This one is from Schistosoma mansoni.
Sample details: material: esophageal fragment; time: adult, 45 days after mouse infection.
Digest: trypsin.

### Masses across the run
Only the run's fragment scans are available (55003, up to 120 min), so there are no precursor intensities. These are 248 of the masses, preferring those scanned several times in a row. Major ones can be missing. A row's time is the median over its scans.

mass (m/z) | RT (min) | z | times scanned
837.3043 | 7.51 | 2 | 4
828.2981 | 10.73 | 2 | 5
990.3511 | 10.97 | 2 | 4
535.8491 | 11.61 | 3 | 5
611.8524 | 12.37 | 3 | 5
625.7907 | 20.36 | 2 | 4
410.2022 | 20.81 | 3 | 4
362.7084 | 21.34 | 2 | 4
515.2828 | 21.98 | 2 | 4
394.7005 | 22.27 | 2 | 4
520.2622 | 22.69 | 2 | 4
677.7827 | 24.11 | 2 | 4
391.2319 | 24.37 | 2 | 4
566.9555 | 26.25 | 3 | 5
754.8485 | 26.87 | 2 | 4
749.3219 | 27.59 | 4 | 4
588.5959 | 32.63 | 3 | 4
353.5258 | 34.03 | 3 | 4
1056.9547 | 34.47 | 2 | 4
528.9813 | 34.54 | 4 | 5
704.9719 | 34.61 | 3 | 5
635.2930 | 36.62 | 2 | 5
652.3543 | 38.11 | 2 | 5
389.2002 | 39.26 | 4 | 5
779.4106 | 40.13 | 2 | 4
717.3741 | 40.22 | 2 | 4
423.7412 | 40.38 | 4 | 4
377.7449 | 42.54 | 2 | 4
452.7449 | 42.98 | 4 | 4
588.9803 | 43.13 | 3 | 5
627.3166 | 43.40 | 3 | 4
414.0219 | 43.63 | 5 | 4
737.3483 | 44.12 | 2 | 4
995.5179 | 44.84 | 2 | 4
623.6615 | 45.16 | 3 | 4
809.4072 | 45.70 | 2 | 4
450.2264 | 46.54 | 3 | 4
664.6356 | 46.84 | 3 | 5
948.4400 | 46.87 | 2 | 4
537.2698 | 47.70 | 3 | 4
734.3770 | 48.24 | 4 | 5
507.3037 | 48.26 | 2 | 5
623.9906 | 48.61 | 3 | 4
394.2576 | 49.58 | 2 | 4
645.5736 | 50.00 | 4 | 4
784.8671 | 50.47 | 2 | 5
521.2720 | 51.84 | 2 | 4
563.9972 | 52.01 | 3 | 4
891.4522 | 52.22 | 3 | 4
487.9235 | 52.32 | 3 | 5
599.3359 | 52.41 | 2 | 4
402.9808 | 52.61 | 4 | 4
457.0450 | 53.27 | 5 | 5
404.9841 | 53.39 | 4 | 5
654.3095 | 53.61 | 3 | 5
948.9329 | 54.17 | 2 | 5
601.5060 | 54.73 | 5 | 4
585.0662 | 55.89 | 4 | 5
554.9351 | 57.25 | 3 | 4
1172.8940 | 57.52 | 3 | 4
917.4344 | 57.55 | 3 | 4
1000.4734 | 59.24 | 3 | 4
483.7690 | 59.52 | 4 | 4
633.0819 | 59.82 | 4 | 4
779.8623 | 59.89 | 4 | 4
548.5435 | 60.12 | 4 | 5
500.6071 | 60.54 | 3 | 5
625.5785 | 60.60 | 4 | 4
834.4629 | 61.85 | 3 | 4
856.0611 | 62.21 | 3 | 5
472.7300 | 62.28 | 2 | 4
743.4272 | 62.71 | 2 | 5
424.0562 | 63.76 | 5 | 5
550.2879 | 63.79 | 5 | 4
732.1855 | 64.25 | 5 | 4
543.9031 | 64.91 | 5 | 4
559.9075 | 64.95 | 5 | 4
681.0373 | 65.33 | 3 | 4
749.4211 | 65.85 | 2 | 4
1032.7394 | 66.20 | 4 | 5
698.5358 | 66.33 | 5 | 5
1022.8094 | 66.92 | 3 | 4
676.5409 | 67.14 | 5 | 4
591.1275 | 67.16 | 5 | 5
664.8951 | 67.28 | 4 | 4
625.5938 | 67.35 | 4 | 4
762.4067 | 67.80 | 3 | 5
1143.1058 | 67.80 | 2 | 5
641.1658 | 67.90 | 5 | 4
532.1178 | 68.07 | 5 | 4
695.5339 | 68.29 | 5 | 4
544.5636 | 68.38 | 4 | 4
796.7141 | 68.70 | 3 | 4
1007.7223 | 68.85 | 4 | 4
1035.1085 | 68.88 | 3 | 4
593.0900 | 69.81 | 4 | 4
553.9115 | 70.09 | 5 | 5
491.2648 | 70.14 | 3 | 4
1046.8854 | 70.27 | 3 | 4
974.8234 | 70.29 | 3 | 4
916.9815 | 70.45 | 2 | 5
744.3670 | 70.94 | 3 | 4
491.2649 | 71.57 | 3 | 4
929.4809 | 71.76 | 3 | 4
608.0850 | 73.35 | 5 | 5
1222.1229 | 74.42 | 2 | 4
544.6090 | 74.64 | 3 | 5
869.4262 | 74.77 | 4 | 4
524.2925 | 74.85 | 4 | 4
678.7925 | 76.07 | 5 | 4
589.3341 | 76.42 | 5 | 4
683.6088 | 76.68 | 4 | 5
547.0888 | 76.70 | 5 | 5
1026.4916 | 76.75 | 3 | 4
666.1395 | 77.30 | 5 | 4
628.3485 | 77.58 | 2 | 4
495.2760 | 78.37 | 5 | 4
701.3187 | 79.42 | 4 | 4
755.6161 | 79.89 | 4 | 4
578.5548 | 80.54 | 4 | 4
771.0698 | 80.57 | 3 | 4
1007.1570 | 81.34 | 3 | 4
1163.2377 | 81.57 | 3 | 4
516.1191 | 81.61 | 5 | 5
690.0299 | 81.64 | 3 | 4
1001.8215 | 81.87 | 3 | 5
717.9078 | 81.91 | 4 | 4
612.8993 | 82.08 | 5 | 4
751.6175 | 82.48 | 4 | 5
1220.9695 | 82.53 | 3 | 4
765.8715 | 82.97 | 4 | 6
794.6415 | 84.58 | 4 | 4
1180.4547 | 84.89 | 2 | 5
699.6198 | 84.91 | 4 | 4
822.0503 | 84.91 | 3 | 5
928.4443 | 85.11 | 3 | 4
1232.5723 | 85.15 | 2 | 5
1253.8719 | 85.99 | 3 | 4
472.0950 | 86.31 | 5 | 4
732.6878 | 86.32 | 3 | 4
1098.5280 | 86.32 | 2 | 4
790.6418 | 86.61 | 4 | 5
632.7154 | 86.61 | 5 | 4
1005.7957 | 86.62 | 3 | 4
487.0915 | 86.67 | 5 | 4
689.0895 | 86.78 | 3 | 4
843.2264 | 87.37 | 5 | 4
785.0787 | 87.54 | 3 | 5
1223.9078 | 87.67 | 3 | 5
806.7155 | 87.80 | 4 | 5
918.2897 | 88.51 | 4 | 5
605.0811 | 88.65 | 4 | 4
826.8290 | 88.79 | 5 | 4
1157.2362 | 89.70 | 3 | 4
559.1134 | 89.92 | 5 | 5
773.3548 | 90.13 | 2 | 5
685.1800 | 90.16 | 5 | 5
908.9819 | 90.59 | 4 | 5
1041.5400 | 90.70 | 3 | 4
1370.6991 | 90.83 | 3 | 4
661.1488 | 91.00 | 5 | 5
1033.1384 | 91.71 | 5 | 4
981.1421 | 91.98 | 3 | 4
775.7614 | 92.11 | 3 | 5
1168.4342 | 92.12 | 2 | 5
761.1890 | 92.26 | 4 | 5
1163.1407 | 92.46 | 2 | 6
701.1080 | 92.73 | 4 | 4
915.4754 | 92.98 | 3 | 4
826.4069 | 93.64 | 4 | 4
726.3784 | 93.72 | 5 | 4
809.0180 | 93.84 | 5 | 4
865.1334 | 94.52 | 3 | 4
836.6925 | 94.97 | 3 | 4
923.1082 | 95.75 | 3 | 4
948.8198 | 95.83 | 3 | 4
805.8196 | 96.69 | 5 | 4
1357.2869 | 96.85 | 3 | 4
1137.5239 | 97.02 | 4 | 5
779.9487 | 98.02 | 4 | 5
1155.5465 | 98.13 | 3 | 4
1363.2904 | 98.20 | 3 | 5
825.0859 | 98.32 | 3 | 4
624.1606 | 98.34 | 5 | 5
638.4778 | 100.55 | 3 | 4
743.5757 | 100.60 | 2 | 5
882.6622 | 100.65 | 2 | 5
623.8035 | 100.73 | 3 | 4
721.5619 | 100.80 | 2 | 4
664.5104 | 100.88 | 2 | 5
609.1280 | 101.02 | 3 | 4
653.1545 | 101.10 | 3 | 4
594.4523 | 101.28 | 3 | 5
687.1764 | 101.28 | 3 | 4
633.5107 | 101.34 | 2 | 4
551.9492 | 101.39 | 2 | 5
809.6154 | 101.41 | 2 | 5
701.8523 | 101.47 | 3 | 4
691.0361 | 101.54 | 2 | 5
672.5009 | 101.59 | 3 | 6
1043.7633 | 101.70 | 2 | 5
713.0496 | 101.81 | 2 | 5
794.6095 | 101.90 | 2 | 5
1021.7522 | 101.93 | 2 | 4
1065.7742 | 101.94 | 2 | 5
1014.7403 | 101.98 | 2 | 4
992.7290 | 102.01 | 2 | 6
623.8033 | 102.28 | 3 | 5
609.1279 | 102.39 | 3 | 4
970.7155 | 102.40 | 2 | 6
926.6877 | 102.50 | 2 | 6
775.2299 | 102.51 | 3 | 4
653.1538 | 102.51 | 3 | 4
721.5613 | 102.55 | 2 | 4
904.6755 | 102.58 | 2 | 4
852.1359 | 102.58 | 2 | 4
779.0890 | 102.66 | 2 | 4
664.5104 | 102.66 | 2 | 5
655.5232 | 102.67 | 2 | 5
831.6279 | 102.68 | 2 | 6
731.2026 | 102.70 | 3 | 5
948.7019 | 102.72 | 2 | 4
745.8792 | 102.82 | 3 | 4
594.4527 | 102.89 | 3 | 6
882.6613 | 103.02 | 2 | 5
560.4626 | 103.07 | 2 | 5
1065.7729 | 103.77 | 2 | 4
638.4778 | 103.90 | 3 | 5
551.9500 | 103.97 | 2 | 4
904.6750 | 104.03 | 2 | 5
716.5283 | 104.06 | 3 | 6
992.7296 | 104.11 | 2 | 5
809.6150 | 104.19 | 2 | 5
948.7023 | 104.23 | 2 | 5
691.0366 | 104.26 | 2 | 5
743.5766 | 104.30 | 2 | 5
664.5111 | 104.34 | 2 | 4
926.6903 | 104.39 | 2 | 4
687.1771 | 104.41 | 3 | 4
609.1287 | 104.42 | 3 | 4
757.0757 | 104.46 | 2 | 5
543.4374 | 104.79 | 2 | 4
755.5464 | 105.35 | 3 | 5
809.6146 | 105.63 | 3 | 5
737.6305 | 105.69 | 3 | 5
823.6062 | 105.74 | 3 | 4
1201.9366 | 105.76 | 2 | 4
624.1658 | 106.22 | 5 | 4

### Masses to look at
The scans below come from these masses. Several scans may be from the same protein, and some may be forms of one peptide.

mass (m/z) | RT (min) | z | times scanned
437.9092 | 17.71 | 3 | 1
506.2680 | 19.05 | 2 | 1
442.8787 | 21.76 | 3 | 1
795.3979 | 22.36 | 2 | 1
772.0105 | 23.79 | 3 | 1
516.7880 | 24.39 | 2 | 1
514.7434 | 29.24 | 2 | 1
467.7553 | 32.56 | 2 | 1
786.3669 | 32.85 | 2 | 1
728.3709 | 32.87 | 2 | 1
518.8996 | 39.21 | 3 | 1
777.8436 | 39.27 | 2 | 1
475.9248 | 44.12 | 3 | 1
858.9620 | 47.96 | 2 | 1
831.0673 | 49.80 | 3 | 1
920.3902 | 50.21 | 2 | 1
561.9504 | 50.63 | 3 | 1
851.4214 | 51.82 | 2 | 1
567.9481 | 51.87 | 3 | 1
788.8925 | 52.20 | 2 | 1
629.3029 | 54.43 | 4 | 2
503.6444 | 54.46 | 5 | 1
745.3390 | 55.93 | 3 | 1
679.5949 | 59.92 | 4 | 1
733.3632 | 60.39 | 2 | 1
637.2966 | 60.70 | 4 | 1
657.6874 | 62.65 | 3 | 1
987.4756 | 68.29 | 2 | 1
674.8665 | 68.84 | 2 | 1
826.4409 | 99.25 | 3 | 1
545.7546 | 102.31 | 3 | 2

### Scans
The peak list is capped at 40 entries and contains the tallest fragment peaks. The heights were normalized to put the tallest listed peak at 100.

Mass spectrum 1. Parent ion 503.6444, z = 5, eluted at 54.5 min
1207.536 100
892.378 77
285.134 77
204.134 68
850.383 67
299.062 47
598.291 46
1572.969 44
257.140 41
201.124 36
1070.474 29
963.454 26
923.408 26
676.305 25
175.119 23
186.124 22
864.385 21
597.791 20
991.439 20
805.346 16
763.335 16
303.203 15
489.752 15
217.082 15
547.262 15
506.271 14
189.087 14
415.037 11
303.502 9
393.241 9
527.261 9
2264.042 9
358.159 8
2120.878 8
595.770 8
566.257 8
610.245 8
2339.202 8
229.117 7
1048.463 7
Interpreted peaks: 204.134 y2 +GK; 303.203 y3 +V; 489.752 y8(2+); 597.791 y10(2+) +SE; 285.134 b2 +HF; 527.261 b4 +LE; 850.383 b7 +AHD; 1207.536 b10 +LED; 186.124 y2-H2O; 257.140 a2; 189.087 internal-SE-CO; 201.124 internal-IS; 217.082 internal-SE; 229.117 internal-DL; 358.159 internal-DLE; 547.262 internal-ERFN
ID: HFLEAHDLEDISEERFNEVGK
Match probability: 99%

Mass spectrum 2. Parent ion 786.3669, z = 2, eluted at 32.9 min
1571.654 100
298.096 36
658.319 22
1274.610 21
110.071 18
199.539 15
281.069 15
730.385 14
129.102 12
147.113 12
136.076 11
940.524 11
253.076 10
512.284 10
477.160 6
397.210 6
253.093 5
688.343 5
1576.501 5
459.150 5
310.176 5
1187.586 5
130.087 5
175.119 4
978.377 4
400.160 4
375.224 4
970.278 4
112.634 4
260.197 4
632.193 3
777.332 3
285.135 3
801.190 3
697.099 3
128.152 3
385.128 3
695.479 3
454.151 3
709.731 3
Interpreted peaks: 147.113 y1 +K; 260.197 y2 +L; 375.224 y3 +D; 512.284 y4 +H; 730.385 y6 +AF; 940.524 y8 +PI; 1187.586 y10 +SC[Carbamidomethyl]; 1274.610 y11 +S; 298.096 b2 +C[Carbamidomethyl]H; 385.128 b3 +S; 632.193 b5 +SC[Carbamidomethyl]; 129.102 y1-H2O; 130.087 y1-NH3; 454.151 b4-H2O; 400.160 internal-FHD; 110.071 immonium H
ID: C[Carbamidomethyl]HSSC[Carbamidomethyl]PIAFHDLK
Match probability: 90%

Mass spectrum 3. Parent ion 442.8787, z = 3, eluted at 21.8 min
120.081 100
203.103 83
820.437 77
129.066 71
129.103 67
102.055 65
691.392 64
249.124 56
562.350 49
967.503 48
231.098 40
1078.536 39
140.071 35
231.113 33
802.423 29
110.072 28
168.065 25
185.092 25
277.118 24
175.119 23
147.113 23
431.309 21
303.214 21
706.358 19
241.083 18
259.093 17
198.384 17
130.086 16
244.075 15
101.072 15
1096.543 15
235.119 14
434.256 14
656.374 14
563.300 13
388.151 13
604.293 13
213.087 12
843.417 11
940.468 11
Interpreted peaks: -
ID: unknown

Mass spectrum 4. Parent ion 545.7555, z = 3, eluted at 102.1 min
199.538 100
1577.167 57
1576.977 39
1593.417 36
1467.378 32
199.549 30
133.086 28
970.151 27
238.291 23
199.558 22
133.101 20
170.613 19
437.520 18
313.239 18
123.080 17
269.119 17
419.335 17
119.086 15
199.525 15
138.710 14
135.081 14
Interpreted peaks: -
ID: no peptide assigned

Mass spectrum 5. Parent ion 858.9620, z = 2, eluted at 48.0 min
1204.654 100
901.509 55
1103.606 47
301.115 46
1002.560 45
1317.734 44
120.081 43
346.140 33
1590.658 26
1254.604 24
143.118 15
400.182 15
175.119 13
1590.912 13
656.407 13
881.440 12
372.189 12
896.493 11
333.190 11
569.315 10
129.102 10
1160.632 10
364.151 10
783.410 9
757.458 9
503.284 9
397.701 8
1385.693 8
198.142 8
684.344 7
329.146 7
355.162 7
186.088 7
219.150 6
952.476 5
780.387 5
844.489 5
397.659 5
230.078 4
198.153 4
Interpreted peaks: 175.119 y1 +R; 333.190 y3 +TG; 656.407 y6 +PLI; 757.458 y7 +T; 844.489 y8 +S; 901.509 y9 +G; 1002.560 y10 +T; 1103.606 y11 +T; 1204.654 y12 +T; 1317.734 y13 +I; 186.088 b2 +AN; 301.115 b3 +D; 400.182 b4 +V; 372.189 a4; 230.078 internal-ND; 329.146 internal-NDV
ID: ANDVITTTGSTPLITGR
Match probability: 99%
Likely interfering peptide: GIDGEGNC[Carbamidomethyl]ANTVETEQLVDISGHR, 3+, precursor 857.73. Ions: 569.315 y5; 684.344 y6; 783.410 y7; 896.493 y8

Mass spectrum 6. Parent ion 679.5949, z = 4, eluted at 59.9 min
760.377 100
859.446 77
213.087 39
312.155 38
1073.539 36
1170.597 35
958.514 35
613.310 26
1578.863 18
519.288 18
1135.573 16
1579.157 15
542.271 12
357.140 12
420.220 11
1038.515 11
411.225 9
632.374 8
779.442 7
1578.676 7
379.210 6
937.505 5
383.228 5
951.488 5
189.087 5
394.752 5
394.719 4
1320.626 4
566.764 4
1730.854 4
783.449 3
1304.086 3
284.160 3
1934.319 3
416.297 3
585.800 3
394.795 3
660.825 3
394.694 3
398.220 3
Interpreted peaks: 420.220 y4; 519.288 y5 +V; 632.374 y6 +L; 779.442 y7 +F; 951.488 y9 +GD; 1038.515 y10 +S; 1135.573 y11 +P
ID: TLTGHDHNVSSVAFLPSGDFLVSASR as its M+1 isotope
Match probability: 90%

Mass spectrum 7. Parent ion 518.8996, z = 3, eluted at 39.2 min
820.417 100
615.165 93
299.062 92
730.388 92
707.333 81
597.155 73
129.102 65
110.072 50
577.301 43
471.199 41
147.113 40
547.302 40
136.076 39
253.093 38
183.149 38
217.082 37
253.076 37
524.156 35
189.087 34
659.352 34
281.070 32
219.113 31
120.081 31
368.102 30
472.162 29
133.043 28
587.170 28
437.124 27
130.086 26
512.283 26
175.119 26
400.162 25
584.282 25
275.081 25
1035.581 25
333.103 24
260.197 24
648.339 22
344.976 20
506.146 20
Relative to scan 2, the neutral mass is about 17.04 Da lighter. Shared peaks include scan 2's y1, y2, y4 and y6. Moved by the same mass: scan 2's b5 to 615.165.
Interpreted peaks: 147.113 y1 +K; 260.197 y2 +L; 512.283 y4 +HD; 659.352 y5 +F; 730.388 y6 +A; 281.070 b2 +C[Pyro-carbamidomethyl]H; 368.102 b3 +S; 615.165 b5 +SC[Carbamidomethyl]; 129.102 y1-H2O; 130.086 y1-NH3; 437.124 b4-H2O; 597.155 b5-H2O; 253.076 a2; 587.170 a5; 400.162 internal-FHD; 471.199 internal-AFHD; 472.162 internal-HSSC[Carbamidomethyl]; 110.072 immonium H; 120.081 immonium F; 133.043 immonium C(cam)
ID: C[Pyro-carbamidomethyl]HSSC[Carbamidomethyl]PIAFHDLK
Match probability: 75%

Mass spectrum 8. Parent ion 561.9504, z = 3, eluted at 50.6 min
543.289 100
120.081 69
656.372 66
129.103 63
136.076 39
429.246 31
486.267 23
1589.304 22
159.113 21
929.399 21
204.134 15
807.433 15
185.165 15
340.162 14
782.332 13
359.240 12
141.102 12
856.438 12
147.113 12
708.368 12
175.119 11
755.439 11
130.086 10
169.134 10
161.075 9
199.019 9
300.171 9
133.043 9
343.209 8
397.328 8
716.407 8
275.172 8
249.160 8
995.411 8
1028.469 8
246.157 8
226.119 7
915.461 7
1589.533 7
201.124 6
Interpreted peaks: 147.113 y1 +K; 204.134 y2 +G; 275.172 y3 +A; 429.246 y5 +PG; 486.267 y6 +G; 543.289 y7 +G; 656.372 y8 +L; 755.439 y9 +V; 782.332 b6; 929.399 b7 +F; 1028.469 b8 +V; 129.103 y1-H2O; 130.086 y1-NH3; 226.119 internal-PGA; 120.081 immonium F; 133.043 immonium C(cam)
ID: MKFNTC[Carbamidomethyl]FVLGGPGAGK
Match probability: 99%

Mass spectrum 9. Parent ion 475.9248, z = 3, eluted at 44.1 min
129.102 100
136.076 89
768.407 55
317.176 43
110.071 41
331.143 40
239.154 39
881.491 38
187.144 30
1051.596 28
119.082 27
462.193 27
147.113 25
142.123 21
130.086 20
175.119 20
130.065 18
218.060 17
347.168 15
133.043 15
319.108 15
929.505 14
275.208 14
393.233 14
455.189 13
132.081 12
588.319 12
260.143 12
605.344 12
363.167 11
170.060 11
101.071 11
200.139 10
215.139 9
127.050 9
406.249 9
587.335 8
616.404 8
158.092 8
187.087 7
Interpreted peaks: 147.113 y1 +K; 275.208 y2 +K; 406.249 y3 +M; 605.344 y5 +QA; 768.407 y6 +Y; 881.491 y7 +L; 1051.596 y9 +GL; 215.139 b2 +IT; 129.102 y1-H2O; 130.086 y1-NH3; 588.319 y5-NH3; 187.144 a2; 319.108 internal-TC[Carbamidomethyl]G; 331.143 internal-C[Carbamidomethyl]GL; 363.167 internal-YQA; 101.071 immonium Q; 133.043 immonium C(cam); 136.076 immonium Y
ID: ITC[Carbamidomethyl]GLLYQAMKK
Match probability: 99%

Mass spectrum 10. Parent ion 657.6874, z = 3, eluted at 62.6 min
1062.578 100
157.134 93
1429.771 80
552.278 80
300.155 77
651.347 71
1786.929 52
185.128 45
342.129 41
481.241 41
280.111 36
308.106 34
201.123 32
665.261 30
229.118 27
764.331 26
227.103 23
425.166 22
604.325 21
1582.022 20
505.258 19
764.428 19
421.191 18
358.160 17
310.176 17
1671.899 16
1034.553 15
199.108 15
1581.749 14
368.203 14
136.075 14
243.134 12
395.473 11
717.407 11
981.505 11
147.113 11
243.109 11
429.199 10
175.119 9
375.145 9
Interpreted peaks: 175.119 y1 +R; 505.258 y4 +LC[Carbamidomethyl]G; 604.325 y5 +V; 717.407 y6 +L; 1062.578 y9 +PFT; 1429.771 y12 +PNR; 1671.899 y14 +LE; 1786.929 y15 +D; 185.128 b2 +AL; 300.155 b3 +D; 375.145 y3-NH3; 157.134 a2; 199.108 internal-EP-CO; 201.123 internal-LD-CO; 227.103 internal-EP; 229.118 internal-LD; 243.134 internal-LE; 358.160 internal-DLE; 368.203 internal-PNR
ID: ALDLEPNRPFTLVLC[Carbamidomethyl]GR
Match probability: 99%
Likely interfering peptide: C[Carbamidomethyl]FLEDVPEDTLVAGNYK, 3+, precursor 657.31. Ions: 147.113 y1; 308.106 b2; 310.176 y2; 421.191 b3; 481.241 y4; 552.278 y5; 651.347 y6; 665.261 b5; 764.331 b6; 764.428 y7

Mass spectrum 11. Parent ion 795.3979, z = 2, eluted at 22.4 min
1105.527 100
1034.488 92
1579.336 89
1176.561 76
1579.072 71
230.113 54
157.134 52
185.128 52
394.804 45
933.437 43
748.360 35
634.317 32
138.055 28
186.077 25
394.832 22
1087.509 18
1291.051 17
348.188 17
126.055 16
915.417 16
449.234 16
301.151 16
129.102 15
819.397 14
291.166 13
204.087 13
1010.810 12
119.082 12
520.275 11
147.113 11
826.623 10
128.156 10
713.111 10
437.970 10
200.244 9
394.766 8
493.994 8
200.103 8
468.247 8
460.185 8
Interpreted peaks: 147.113 y1 +K; 291.166 y3 +SG; 348.188 y4 +G; 449.234 y5 +T; 520.275 y6 +A; 634.317 y7 +N; 748.360 y8 +N; 819.397 y9 +A; 933.437 y10 +N; 1034.488 y11 +T; 1105.527 y12 +A; 1176.561 y13 +A; 185.128 b2 +AI; 129.102 y1-H2O; 915.417 y10-H2O; 1087.509 y12-H2O; 468.247 b5-NH3; 157.134 a2; 200.103 internal-QA; 230.113 internal-TQ; 301.151 internal-TQA
ID: AITQAATNANNATGSGK
Match probability: 99%

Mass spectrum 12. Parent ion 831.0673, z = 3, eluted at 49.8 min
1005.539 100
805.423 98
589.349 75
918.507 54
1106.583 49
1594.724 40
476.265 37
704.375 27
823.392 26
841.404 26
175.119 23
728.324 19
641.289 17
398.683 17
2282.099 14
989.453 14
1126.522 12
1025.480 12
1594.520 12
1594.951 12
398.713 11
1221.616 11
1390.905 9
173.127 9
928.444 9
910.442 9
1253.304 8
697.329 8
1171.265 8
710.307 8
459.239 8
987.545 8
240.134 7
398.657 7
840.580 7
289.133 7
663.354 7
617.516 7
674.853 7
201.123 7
Interpreted peaks: 175.119 y1 +R; 476.265 y4 +GLM; 589.349 y5 +I; 704.375 y6 +D; 805.423 y7 +T; 918.507 y8 +I; 1005.539 y9 +S; 1106.583 y10 +T; 1221.616 y11 +D; 641.289 b6; 728.324 b7 +S; 841.404 b8 +I; 928.444 b9 +S; 289.133 y2-NH3; 459.239 y4-NH3; 710.307 b7-H2O; 823.392 b8-H2O; 173.127 internal-SI-CO; 201.123 internal-SI
ID: SSISHESISNNNDTSITDIGLMR
Match probability: 90%

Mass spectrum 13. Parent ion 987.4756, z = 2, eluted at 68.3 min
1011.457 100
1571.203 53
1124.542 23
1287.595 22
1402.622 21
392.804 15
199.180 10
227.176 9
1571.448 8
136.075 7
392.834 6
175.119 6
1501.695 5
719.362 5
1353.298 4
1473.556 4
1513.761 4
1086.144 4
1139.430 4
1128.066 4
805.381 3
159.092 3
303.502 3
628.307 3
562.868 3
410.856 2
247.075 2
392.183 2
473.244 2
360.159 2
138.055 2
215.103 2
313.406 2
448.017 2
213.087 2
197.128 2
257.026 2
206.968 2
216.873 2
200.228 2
Interpreted peaks: 175.119 y1 +R; 1011.457 y8; 1124.542 y9 +L; 1287.595 y10 +Y; 1402.622 y11 +D; 1501.695 y12 +V; 227.176 b2 +LL; 473.244 b4 +MD; 199.180 a2; 215.103 internal-DV; 247.075 internal-MD; 360.159 internal-LMD; 392.183 internal-DYL; 136.075 immonium Y
ID: LLMDVDYLPYTEC[Carbamidomethyl]VSR
Match probability: 90%

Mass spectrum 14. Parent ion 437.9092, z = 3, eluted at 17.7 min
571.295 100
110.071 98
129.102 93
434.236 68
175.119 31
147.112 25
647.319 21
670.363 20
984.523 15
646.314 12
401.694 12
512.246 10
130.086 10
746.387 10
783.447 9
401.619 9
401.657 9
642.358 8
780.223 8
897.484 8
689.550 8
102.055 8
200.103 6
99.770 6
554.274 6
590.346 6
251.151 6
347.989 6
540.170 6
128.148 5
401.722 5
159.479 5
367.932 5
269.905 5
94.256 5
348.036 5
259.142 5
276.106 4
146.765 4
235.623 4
Interpreted peaks: 175.119 y1 +R; 434.236 y4 +SAT; 571.295 y5 +H; 670.363 y6 +V; 783.447 y7 +L; 897.484 y8 +N; 984.523 y9 +S; 642.358 b6; 259.142 y2-NH3; 512.246 b5-NH3; 200.103 internal-AQ; 110.071 immonium H
ID: KAQSNLVHSATR
Match probability: 99%

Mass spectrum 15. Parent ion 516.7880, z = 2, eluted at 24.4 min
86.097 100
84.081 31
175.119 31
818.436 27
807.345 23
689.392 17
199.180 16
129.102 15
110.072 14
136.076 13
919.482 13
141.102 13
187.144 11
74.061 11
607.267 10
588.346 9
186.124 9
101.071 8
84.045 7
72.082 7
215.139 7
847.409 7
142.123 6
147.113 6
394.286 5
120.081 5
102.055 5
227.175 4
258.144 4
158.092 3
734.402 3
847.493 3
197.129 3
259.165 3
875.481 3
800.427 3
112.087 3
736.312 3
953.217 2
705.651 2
Interpreted peaks: 175.119 y1 +R; 588.346 y5; 689.392 y6 +T; 818.436 y7 +E; 919.482 y8 +T; 215.139 b2 +IT; 158.092 y1-NH3; 800.427 y7-H2O; 197.129 b2-H2O; 187.144 a2; 72.082 immonium V; 74.061 immonium T; 84.045 immonium E-H2O; 86.097 immonium L/I; 101.071 immonium Q; 102.055 immonium E; 112.087 immonium R-NH3
ID: ITETSQVVR
Match probability: 99%

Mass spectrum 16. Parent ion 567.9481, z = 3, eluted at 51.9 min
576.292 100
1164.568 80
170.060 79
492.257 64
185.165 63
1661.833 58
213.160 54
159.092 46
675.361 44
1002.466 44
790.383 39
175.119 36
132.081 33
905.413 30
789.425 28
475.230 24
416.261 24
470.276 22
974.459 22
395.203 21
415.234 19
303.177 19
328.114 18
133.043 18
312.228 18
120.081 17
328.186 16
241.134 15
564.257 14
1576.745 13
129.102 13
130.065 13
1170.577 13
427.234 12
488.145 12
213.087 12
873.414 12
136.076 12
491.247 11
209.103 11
Interpreted peaks: 175.119 y1 +R; 303.177 y2 +Q; 416.261 y3 +I; 576.292 y4 +C[Carbamidomethyl]; 675.361 y5 +V; 790.383 y6 +D; 905.413 y7 +D; 1002.466 y8 +P; 213.160 b2 +VI; 312.228 b3 +V; 185.165 a2; 328.114 internal-PDD; 328.186 internal-VLD; 488.145 internal-DC[Carbamidomethyl]PD; 133.043 immonium C(cam)
ID: VIVLDC[Carbamidomethyl]PDDVC[Carbamidomethyl]IQR
Match probability: 99%

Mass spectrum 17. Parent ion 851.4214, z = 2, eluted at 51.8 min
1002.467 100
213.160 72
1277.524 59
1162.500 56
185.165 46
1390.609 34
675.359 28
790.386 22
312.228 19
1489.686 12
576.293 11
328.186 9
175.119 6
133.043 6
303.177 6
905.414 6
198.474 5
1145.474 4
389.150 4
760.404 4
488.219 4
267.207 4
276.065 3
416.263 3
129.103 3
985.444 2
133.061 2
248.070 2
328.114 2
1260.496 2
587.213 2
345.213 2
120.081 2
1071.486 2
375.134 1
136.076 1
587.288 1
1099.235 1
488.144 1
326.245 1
The same neutral mass as scan 16, at another charge and at about the same time. The peaks in common include scan 16's y1, y2, y3, y4, y5, y6, y7 and y8.
Interpreted peaks: 175.119 y1 +R; 303.177 y2 +Q; 416.263 y3 +I; 576.293 y4 +C[Carbamidomethyl]; 675.359 y5 +V; 790.386 y6 +D; 905.414 y7 +D; 1002.467 y8 +P; 1162.500 y9 +C[Carbamidomethyl]; 1277.524 y10 +D; 1390.609 y11 +L; 1489.686 y12 +V; 213.160 b2 +VI; 312.228 b3 +V; 985.444 y8-NH3; 1145.474 y9-NH3; 1260.496 y10-NH3; 185.165 a2; 248.070 internal-DC[Carbamidomethyl]-CO; 276.065 internal-DC[Carbamidomethyl]; 326.245 internal-IVL; 328.114 internal-PDD; 328.186 internal-VLD; 375.134 internal-DVC[Carbamidomethyl]; 389.150 internal-LDC[Carbamidomethyl]; 488.144 internal-DC[Carbamidomethyl]PD; 488.219 internal-VLDC[Carbamidomethyl]; 587.213 internal-PDDVC[Carbamidomethyl]; 133.043 immonium C(cam)
ID: VIVLDC[Carbamidomethyl]PDDVC[Carbamidomethyl]IQR
Match probability: 99%

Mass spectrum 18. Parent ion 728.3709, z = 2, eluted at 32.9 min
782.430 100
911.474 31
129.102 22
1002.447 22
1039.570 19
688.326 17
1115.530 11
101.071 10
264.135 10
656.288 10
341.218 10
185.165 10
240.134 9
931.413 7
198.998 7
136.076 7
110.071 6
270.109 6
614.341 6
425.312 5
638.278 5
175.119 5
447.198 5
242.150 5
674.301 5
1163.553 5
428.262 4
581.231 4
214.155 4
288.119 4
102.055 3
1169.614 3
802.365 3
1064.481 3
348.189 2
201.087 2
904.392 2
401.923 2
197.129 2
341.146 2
Interpreted peaks: 348.189 y3 +SNK; 688.326 y6 +PQD; 802.365 y7 +N; 931.413 y8 +E; 1002.447 y9 +A; 1115.530 y10 +I; 341.218 b3 +VIQ; 129.102 y1-H2O; 185.165 a2; 341.146 internal-ENP; 101.071 immonium Q; 102.055 immonium E
ID: VIQIAENPQDSNK
Match probability: 90%
Likely interfering peptide: ESAEKEPAWGPVR, 2+, precursor 728.36. Ions: 175.119 y1; 288.119 b3; 428.262 y4; 614.341 y5; 674.301 b6; 782.430 y7; 911.474 y8; 1039.570 y9

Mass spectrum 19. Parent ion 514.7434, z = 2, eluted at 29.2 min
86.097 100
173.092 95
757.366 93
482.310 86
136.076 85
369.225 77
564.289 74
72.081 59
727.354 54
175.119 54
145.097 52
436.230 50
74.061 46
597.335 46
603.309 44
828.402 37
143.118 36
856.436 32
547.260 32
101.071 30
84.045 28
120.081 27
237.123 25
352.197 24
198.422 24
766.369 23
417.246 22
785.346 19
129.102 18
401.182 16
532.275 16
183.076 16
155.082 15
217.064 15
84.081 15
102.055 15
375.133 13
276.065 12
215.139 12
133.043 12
Interpreted peaks: 175.119 y1 +R; 436.230 y3 +NF; 564.289 y4 +Q; 727.354 y5 +Y; 828.402 y6 +T; 547.260 y4-NH3; 183.076 b2-H2O; 102.055 a1; 173.092 a2; 74.061 immonium T; 84.045 immonium E-H2O; 101.071 immonium Q; 120.081 immonium F; 136.076 immonium Y
ID: EATYQNFR
Match probability: 99%
Likely interfering peptide: TAVC[Carbamidomethyl]DIPPR, 2+, precursor 514.76. Ions: 369.225 y3; 482.310 y4; 597.335 y5; 757.366 y6; 856.436 y7

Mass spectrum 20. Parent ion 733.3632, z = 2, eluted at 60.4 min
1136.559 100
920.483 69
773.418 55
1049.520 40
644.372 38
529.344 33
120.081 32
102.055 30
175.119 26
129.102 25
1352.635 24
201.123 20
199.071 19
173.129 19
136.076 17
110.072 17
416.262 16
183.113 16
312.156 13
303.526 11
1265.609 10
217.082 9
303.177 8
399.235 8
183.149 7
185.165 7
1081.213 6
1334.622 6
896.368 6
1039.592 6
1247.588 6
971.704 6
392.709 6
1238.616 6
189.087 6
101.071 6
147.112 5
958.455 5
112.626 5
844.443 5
Interpreted peaks: 175.119 y1 +R; 303.177 y2 +Q; 416.262 y3 +L; 529.344 y4 +I; 644.372 y5 +D; 773.418 y6 +E; 920.483 y7 +F; 1049.520 y8 +E; 1136.559 y9 +S; 1265.609 y10 +E; 1352.635 y11 +S; 201.123 b2 +LS; 399.235 y3-NH3; 1247.588 y10-H2O; 1334.622 y11-H2O; 183.113 b2-H2O; 312.156 b3-H2O; 173.129 a2; 189.087 internal-SE-CO; 199.071 internal-SE-H2O; 217.082 internal-SE; 101.071 immonium Q; 102.055 immonium E; 120.081 immonium F
ID: LSESEFEDILQR
Match probability: 99%

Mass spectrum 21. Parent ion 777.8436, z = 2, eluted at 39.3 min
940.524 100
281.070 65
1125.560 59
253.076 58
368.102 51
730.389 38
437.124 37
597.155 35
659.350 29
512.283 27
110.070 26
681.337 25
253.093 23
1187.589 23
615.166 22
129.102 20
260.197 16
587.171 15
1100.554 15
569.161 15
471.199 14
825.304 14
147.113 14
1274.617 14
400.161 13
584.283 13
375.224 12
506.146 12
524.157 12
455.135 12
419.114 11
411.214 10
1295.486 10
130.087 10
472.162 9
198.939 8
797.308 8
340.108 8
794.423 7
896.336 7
Relative to scan 2, this peptide measures about 17.05 Da lighter. Recurring here: scan 2's y1, y2, y3, y4, y6, y8, y10 and y11.
Interpreted peaks: 147.113 y1 +K; 260.197 y2 +L; 375.224 y3 +D; 512.283 y4 +H; 659.350 y5 +F; 730.389 y6 +A; 940.524 y8 +PI; 1100.554 y9 +C[Carbamidomethyl]; 1187.589 y10 +S; 1274.617 y11 +S; 281.070 b2 +C[Pyro-carbamidomethyl]H; 368.102 b3 +S; 455.135 b4 +S; 615.166 b5 +C[Carbamidomethyl]; 825.304 b7 +PI; 896.336 b8 +A; 1295.486 b11 +FHD; 129.102 y1-H2O; 130.087 y1-NH3; 437.124 b4-H2O; 597.155 b5-H2O; 253.076 a2; 340.108 a3; 587.171 a5; 797.308 a7; 253.093 internal-HD; 400.161 internal-FHD; 471.199 internal-AFHD; 472.162 internal-HSSC[Carbamidomethyl]; 681.337 internal-PIAFHD; 110.070 immonium H
ID: C[Pyro-carbamidomethyl]HSSC[Carbamidomethyl]PIAFHDLK
Match probability: 75%

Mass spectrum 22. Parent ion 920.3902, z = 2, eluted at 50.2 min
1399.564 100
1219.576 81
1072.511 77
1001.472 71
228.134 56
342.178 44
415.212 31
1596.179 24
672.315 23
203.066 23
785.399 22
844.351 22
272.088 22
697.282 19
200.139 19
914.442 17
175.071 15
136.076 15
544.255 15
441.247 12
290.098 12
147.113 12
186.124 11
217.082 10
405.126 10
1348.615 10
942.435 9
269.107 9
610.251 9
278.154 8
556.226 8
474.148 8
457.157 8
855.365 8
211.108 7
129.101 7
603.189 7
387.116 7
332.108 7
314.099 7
Interpreted peaks: 147.113 y1 +K; 278.154 y2 +M; 415.212 y3 +H; 544.255 y4 +E; 672.315 y5 +Q; 785.399 y6 +I; 914.442 y7 +E; 1001.472 y8 +S; 1072.511 y9 +A; 1219.576 y10 +F; 1348.615 y11 +E; 203.066 b2 +DS; 290.098 b3 +S; 405.126 b4 +D; 129.101 y1-H2O; 272.088 b3-H2O; 387.116 b4-H2O; 474.148 b5-H2O; 603.189 b6-H2O; 175.071 a2; 217.082 internal-SE; 269.107 internal-HM; 314.099 internal-DSE-H2O; 332.108 internal-DSE
ID: DSSDSEFASEIQEHMK
Match probability: 99%

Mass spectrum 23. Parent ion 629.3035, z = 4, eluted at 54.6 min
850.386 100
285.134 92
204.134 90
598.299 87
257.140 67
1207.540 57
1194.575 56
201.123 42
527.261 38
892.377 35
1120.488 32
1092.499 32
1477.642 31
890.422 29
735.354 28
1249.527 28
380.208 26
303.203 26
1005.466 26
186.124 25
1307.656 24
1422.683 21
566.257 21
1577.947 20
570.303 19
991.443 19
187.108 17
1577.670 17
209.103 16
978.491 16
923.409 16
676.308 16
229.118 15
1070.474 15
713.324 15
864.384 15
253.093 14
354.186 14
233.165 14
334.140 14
Same neutral mass as scan 1, at another charge and at about the same time. The peaks in common include scan 1's b2, b4, b7, b10, y2 and y3.
Interpreted peaks: 204.134 y2 +GK; 303.203 y3 +V; 978.491 y8; 1194.575 y10 +SE; 1307.656 y11 +I; 1422.683 y12 +D; 890.422 y15(2+) +DLE; 285.134 b2 +HF; 527.261 b4 +LE; 598.299 b5 +A; 735.354 b6 +H; 850.386 b7 +D; 1092.499 b9 +LE; 1207.540 b10 +D; 186.124 y2-H2O; 187.108 y2-NH3; 380.208 b3-H2O; 257.140 a2; 570.303 a5; 201.123 internal-IS; 209.103 internal-AH; 229.118 internal-DL; 253.093 internal-HD
ID: HFLEAHDLEDISEERFNEVGK
Match probability: 99%

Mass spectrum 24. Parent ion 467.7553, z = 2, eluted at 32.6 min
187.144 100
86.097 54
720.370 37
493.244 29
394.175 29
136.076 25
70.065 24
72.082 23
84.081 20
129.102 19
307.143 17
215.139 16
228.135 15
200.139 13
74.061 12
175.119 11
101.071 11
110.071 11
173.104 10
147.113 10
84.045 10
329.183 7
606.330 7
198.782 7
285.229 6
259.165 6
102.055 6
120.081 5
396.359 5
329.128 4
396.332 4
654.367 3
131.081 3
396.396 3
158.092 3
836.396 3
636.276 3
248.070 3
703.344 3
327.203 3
Interpreted peaks: 147.113 y1 +K; 307.143 y2 +C[Carbamidomethyl]; 394.175 y3 +S; 493.244 y4 +V; 606.330 y5 +I; 720.370 y6 +N; 215.139 b2 +TL; 329.183 b3 +N; 129.102 y1-H2O; 703.344 y6-NH3; 74.061 a1; 187.144 a2; 200.139 internal-LN-CO; 228.135 internal-LN; 248.070 internal-SC[Carbamidomethyl]; 327.203 internal-NIV; 72.082 immonium V; 84.081 immonium K-NH3; 86.097 immonium L/I
ID: TLNIVSC[Carbamidomethyl]K
Match probability: 99%

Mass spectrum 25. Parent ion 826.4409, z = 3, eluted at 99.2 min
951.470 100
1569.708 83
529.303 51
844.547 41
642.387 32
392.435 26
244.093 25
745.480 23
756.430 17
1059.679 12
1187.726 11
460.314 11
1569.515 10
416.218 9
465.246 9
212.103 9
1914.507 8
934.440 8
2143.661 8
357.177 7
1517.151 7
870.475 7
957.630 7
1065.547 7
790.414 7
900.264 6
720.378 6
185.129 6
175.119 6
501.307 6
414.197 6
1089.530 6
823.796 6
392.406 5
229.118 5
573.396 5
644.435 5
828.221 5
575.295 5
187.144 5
Interpreted peaks: 187.144 y3(2+) +LIK; 460.314 y4 +S; 573.396 y5 +I; 644.435 y6 +A; 745.480 y7 +T; 844.547 y8 +V; 957.630 y9 +L; 1187.726 y11 +ET; 414.197 b4; 642.387 y12-NH3(2+)
ID: AVQDAAGGDYASAIETLVTAISLIK
Match probability: 90%

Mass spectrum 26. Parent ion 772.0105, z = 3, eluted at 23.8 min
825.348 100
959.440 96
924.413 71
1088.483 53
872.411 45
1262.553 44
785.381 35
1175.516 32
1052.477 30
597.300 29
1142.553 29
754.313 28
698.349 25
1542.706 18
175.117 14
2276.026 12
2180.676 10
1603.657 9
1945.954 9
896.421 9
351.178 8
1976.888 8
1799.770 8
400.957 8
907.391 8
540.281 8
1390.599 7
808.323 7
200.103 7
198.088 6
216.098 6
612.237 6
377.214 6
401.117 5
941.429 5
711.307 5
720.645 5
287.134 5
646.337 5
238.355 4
Interpreted peaks: 175.117 y1 +R; 377.214 y3 +TT; 540.281 y4 +Y; 597.300 y5 +G; 698.349 y6 +T; 785.381 y7 +S; 872.411 y8 +S; 959.440 y9 +S; 1088.483 y10 +E; 1175.516 y11 +S; 1262.553 y12 +S; 1390.599 y13 +Q; 351.178 b3 +NVH; 754.313 b7; 825.348 b8 +A; 924.413 b9 +V; 1052.477 b10 +Q; 941.429 y9-H2O; 1542.706 y15-H2O; 808.323 b8-NH3; 907.391 b9-NH3; 896.421 a9; 198.088 internal-QS-H2O; 216.098 internal-QS
ID: NVHSNSDAVQSSESSSTGYTTR
Match probability: 99%

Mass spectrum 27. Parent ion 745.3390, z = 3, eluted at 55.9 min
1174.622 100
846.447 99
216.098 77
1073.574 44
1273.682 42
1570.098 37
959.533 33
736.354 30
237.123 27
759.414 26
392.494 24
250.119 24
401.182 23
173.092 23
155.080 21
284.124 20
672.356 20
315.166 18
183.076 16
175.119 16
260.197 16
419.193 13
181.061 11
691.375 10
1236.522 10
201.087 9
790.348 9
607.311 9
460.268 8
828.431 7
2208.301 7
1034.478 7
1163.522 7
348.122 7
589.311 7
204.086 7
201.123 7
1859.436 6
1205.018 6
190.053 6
Interpreted peaks: 260.197 y2 +LK; 607.311 y5 +AM[Oxidation]E; 736.354 y6 +E; 201.087 b2 +EA; 589.311 y5-H2O; 672.356 y6-CH4SO; 183.076 b2-H2O; 284.124 b3-H2O; 1236.522 b10-H2O; 173.092 a2
ID: EATYQNFREDMIEAM[Oxidation]ELK
Match probability: 60%
Likely interfering peptide: SQVTNLSGIEWVR, 2+, precursor 744.90. Ions: 175.119 y1; 216.098 b2; 315.166 b3; 460.268 y3; 759.414 y6; 846.447 y7; 959.533 y8; 1073.574 y9; 1174.622 y10; 1273.682 y11

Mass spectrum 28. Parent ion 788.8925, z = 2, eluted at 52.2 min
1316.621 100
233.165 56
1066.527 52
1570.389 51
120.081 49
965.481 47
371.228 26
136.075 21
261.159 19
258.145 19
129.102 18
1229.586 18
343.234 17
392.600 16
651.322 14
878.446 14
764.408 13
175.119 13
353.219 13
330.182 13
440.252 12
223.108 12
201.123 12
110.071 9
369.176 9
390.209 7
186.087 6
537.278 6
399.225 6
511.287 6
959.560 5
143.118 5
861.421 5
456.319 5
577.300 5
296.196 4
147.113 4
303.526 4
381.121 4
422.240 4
Interpreted peaks: 175.119 y1 +R; 390.209 y3 +SQ; 537.278 y4 +F; 651.322 y5 +N; 764.408 y6 +L; 878.446 y7 +N; 965.481 y8 +S; 1066.527 y9 +T; 1229.586 y10 +Y; 1316.621 y11 +S; 261.159 b2 +FI; 861.421 y7-NH3; 330.182 b3-H2O; 233.165 a2; 201.123 internal-IS; 120.081 immonium F; 136.075 immonium Y
ID: FISYTSNLNFSQR
Match probability: 99%

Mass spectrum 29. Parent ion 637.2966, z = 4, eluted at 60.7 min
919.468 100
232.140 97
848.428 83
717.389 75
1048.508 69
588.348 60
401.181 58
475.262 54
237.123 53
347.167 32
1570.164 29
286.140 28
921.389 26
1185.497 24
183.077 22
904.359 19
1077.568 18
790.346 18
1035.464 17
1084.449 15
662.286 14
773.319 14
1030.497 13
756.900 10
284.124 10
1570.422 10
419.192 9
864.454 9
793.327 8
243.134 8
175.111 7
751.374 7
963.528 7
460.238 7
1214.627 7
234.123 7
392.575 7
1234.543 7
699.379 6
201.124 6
Interpreted peaks: 232.140 y2 +GR; 347.167 y3 +D; 475.262 y4 +K; 588.348 y5 +L; 717.389 y6 +E; 848.428 y7 +M; 919.468 y8 +A; 460.238 y8(2+); 1048.508 y9 +E; 699.379 y6-H2O; 1030.497 y9-H2O; 183.077 b2-H2O; 284.124 b3-H2O; 243.134 internal-IE; 401.181 internal-RED
ID: EATYQNFREDMIEAMELKDGR
Match probability: 90%

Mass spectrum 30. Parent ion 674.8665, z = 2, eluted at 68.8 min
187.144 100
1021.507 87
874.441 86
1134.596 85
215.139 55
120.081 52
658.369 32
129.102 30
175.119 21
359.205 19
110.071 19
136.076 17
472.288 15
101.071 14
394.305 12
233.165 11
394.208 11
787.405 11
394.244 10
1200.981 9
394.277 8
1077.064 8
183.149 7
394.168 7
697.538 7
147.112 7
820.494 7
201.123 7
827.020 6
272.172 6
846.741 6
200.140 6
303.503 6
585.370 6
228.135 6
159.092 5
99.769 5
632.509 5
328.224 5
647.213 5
Interpreted peaks: 175.119 y1 +R; 272.172 y2 +P; 359.205 y3 +S; 472.288 y4 +I; 658.369 y5 +W; 787.405 y6 +E; 394.208 y6(2+); 874.441 y7 +S; 1021.507 y8 +F; 1134.596 y9 +L; 215.139 b2 +TI; 328.224 b3 +L; 187.144 a2; 201.123 internal-IS; 120.081 immonium F; 159.092 immonium W
ID: TILFSEWISPR
Match probability: 99%

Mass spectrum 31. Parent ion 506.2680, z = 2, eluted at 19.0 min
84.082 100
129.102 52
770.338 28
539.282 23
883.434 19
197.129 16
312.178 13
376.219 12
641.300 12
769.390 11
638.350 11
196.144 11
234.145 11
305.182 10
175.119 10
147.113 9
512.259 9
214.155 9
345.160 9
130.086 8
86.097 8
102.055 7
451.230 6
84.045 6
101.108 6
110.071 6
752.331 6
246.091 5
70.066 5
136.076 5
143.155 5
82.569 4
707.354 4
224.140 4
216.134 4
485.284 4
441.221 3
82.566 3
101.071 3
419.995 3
Interpreted peaks: 147.113 y1 +K; 234.145 y2 +S; 305.182 y3 +A; 376.219 y4 +A; 539.282 y5 +Y; 638.350 y6 +V; 769.390 y7 +M; 883.434 y8 +N; 707.354 b6; 129.102 y1-H2O; 130.086 y1-NH3; 216.134 y2-H2O; 101.108 a1; 345.160 internal-NMV; 84.082 immonium K-NH3; 136.076 immonium Y
ID: KNMVYAASK
Match probability: 99%

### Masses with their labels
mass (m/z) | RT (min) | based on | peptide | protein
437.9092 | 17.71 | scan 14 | KAQSNLVHSATR | Putative talin (A0A3Q0KS78)
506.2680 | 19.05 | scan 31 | KNMVYAASK | Putative actin-depolymerizing factor (G4VGX1)
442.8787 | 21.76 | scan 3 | unknown | -
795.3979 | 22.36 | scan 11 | AITQAATNANNATGSGK | Putative talin (A0A3Q0KS78)
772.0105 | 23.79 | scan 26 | NVHSNSDAVQSSESSSTGYTTR | LLGL domain-containing protein (A0A5K4FEJ4)
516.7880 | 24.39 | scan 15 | ITETSQVVR | LLGL domain-containing protein (A0A5K4FEJ4)
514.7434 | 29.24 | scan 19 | EATYQNFR | Putative actin-depolymerizing factor (G4VGX1)
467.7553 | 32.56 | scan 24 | TLNIVSC[Carbamidomethyl]K | UMP/CMP kinase (A0A5K4F8D5)
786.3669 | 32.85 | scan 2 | C[Carbamidomethyl]HSSC[Carbamidomethyl]PIAFHDLK | Putative actin-depolymerizing factor (G4VGX1)
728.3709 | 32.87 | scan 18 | VIQIAENPQDSNK | LLGL domain-containing protein (A0A5K4FEJ4)
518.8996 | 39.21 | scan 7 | C[Pyro-carbamidomethyl]HSSC[Carbamidomethyl]PIAFHDLK (uncertain) | Putative actin-depolymerizing factor (G4VGX1), if the peptide is right
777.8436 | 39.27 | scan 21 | C[Pyro-carbamidomethyl]HSSC[Carbamidomethyl]PIAFHDLK (uncertain) | Putative actin-depolymerizing factor (G4VGX1), if the peptide is right
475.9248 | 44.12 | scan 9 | ITC[Carbamidomethyl]GLLYQAMKK | UMP/CMP kinase (A0A5K4F8D5)
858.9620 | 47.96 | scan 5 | ANDVITTTGSTPLITGR | DDHD domain-containing protein (A0A5K4FA65)
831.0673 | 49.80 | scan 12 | SSISHESISNNNDTSITDIGLMR | DDHD domain-containing protein (A0A5K4FA65)
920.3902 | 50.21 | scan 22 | DSSDSEFASEIQEHMK | UMP/CMP kinase (A0A5K4F8D5)
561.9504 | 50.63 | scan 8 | MKFNTC[Carbamidomethyl]FVLGGPGAGK | UMP/CMP kinase (A0A5K4F8D5)
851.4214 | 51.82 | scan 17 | VIVLDC[Carbamidomethyl]PDDVC[Carbamidomethyl]IQR | UMP/CMP kinase (A0A5K4F8D5)
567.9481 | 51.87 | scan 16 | VIVLDC[Carbamidomethyl]PDDVC[Carbamidomethyl]IQR | UMP/CMP kinase (A0A5K4F8D5)
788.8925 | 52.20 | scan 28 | FISYTSNLNFSQR | TPR_REGION domain-containing protein (A0A3Q0KUD7)
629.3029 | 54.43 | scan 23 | HFLEAHDLEDISEERFNEVGK | Putative actin-depolymerizing factor (G4VGX1)
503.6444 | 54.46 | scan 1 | HFLEAHDLEDISEERFNEVGK | Putative actin-depolymerizing factor (G4VGX1)
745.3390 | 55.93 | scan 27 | EATYQNFREDMIEAM[Oxidation]ELK (uncertain) | Putative actin-depolymerizing factor (G4VGX1), if the peptide is right
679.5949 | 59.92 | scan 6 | TLTGHDHNVSSVAFLPSGDFLVSASR as its M+1 isotope | Smp_129340
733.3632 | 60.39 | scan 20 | LSESEFEDILQR | Cleavage and polyadenylation specificity factor subunit 6 (A0A3Q0KKB8)
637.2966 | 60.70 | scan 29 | EATYQNFREDMIEAMELKDGR | Putative actin-depolymerizing factor (G4VGX1)
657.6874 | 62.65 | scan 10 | ALDLEPNRPFTLVLC[Carbamidomethyl]GR | TPR_REGION domain-containing protein (A0A3Q0KUD7)
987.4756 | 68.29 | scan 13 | LLMDVDYLPYTEC[Carbamidomethyl]VSR | LLGL domain-containing protein (A0A5K4FEJ4)
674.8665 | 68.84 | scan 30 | TILFSEWISPR | LLGL domain-containing protein (A0A5K4FEJ4)
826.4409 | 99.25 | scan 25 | AVQDAAGGDYASAIETLVTAISLIK | Cleavage and polyadenylation specificity factor subunit 6 (A0A3Q0KKB8)
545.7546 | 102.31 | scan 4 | unknown | -

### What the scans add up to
- Scans 1, 2, 19, 23, 29 and 31: 5 peptides of Putative actin-depolymerizing factor (G4VGX1). These scans cover residues 7-19, 46-66, 95-103 and 115-135 of its 140 residues. Scans 7, 21 and 27 may belong here too.
- Scans 5 and 12: 2 peptides of DDHD domain-containing protein (A0A5K4FA65). These scans cover residues 588-610 and 996-1012 of its 1310 residues.
- Scans 8, 9, 16, 17, 22 and 24: 5 peptides of UMP/CMP kinase (A0A5K4F8D5). These scans cover residues 1-16, 43-58, 67-78, 116-129 and 191-198 of its 198 residues.
- Scans 10 and 28: 2 peptides of TPR_REGION domain-containing protein (A0A3Q0KUD7). These scans cover residues 346-358 and 696-712 of its 1640 residues.
- Scans 11 and 14: 2 peptides of Putative talin (A0A3Q0KS78). These scans cover residues 815-826 and 2694-2710 of its 3246 residues.
- Scans 13, 15, 18, 26 and 30: 5 peptides of LLGL domain-containing protein (A0A5K4FEJ4). These scans cover residues 196-208, 808-829, 880-890, 1105-1113 and 1152-1167 of its 1327 residues.
- Scans 20 and 25: 2 peptides of Cleavage and polyadenylation specificity factor subunit 6 (A0A3Q0KKB8). These scans cover residues 359-370 and 382-406 of its 554 residues.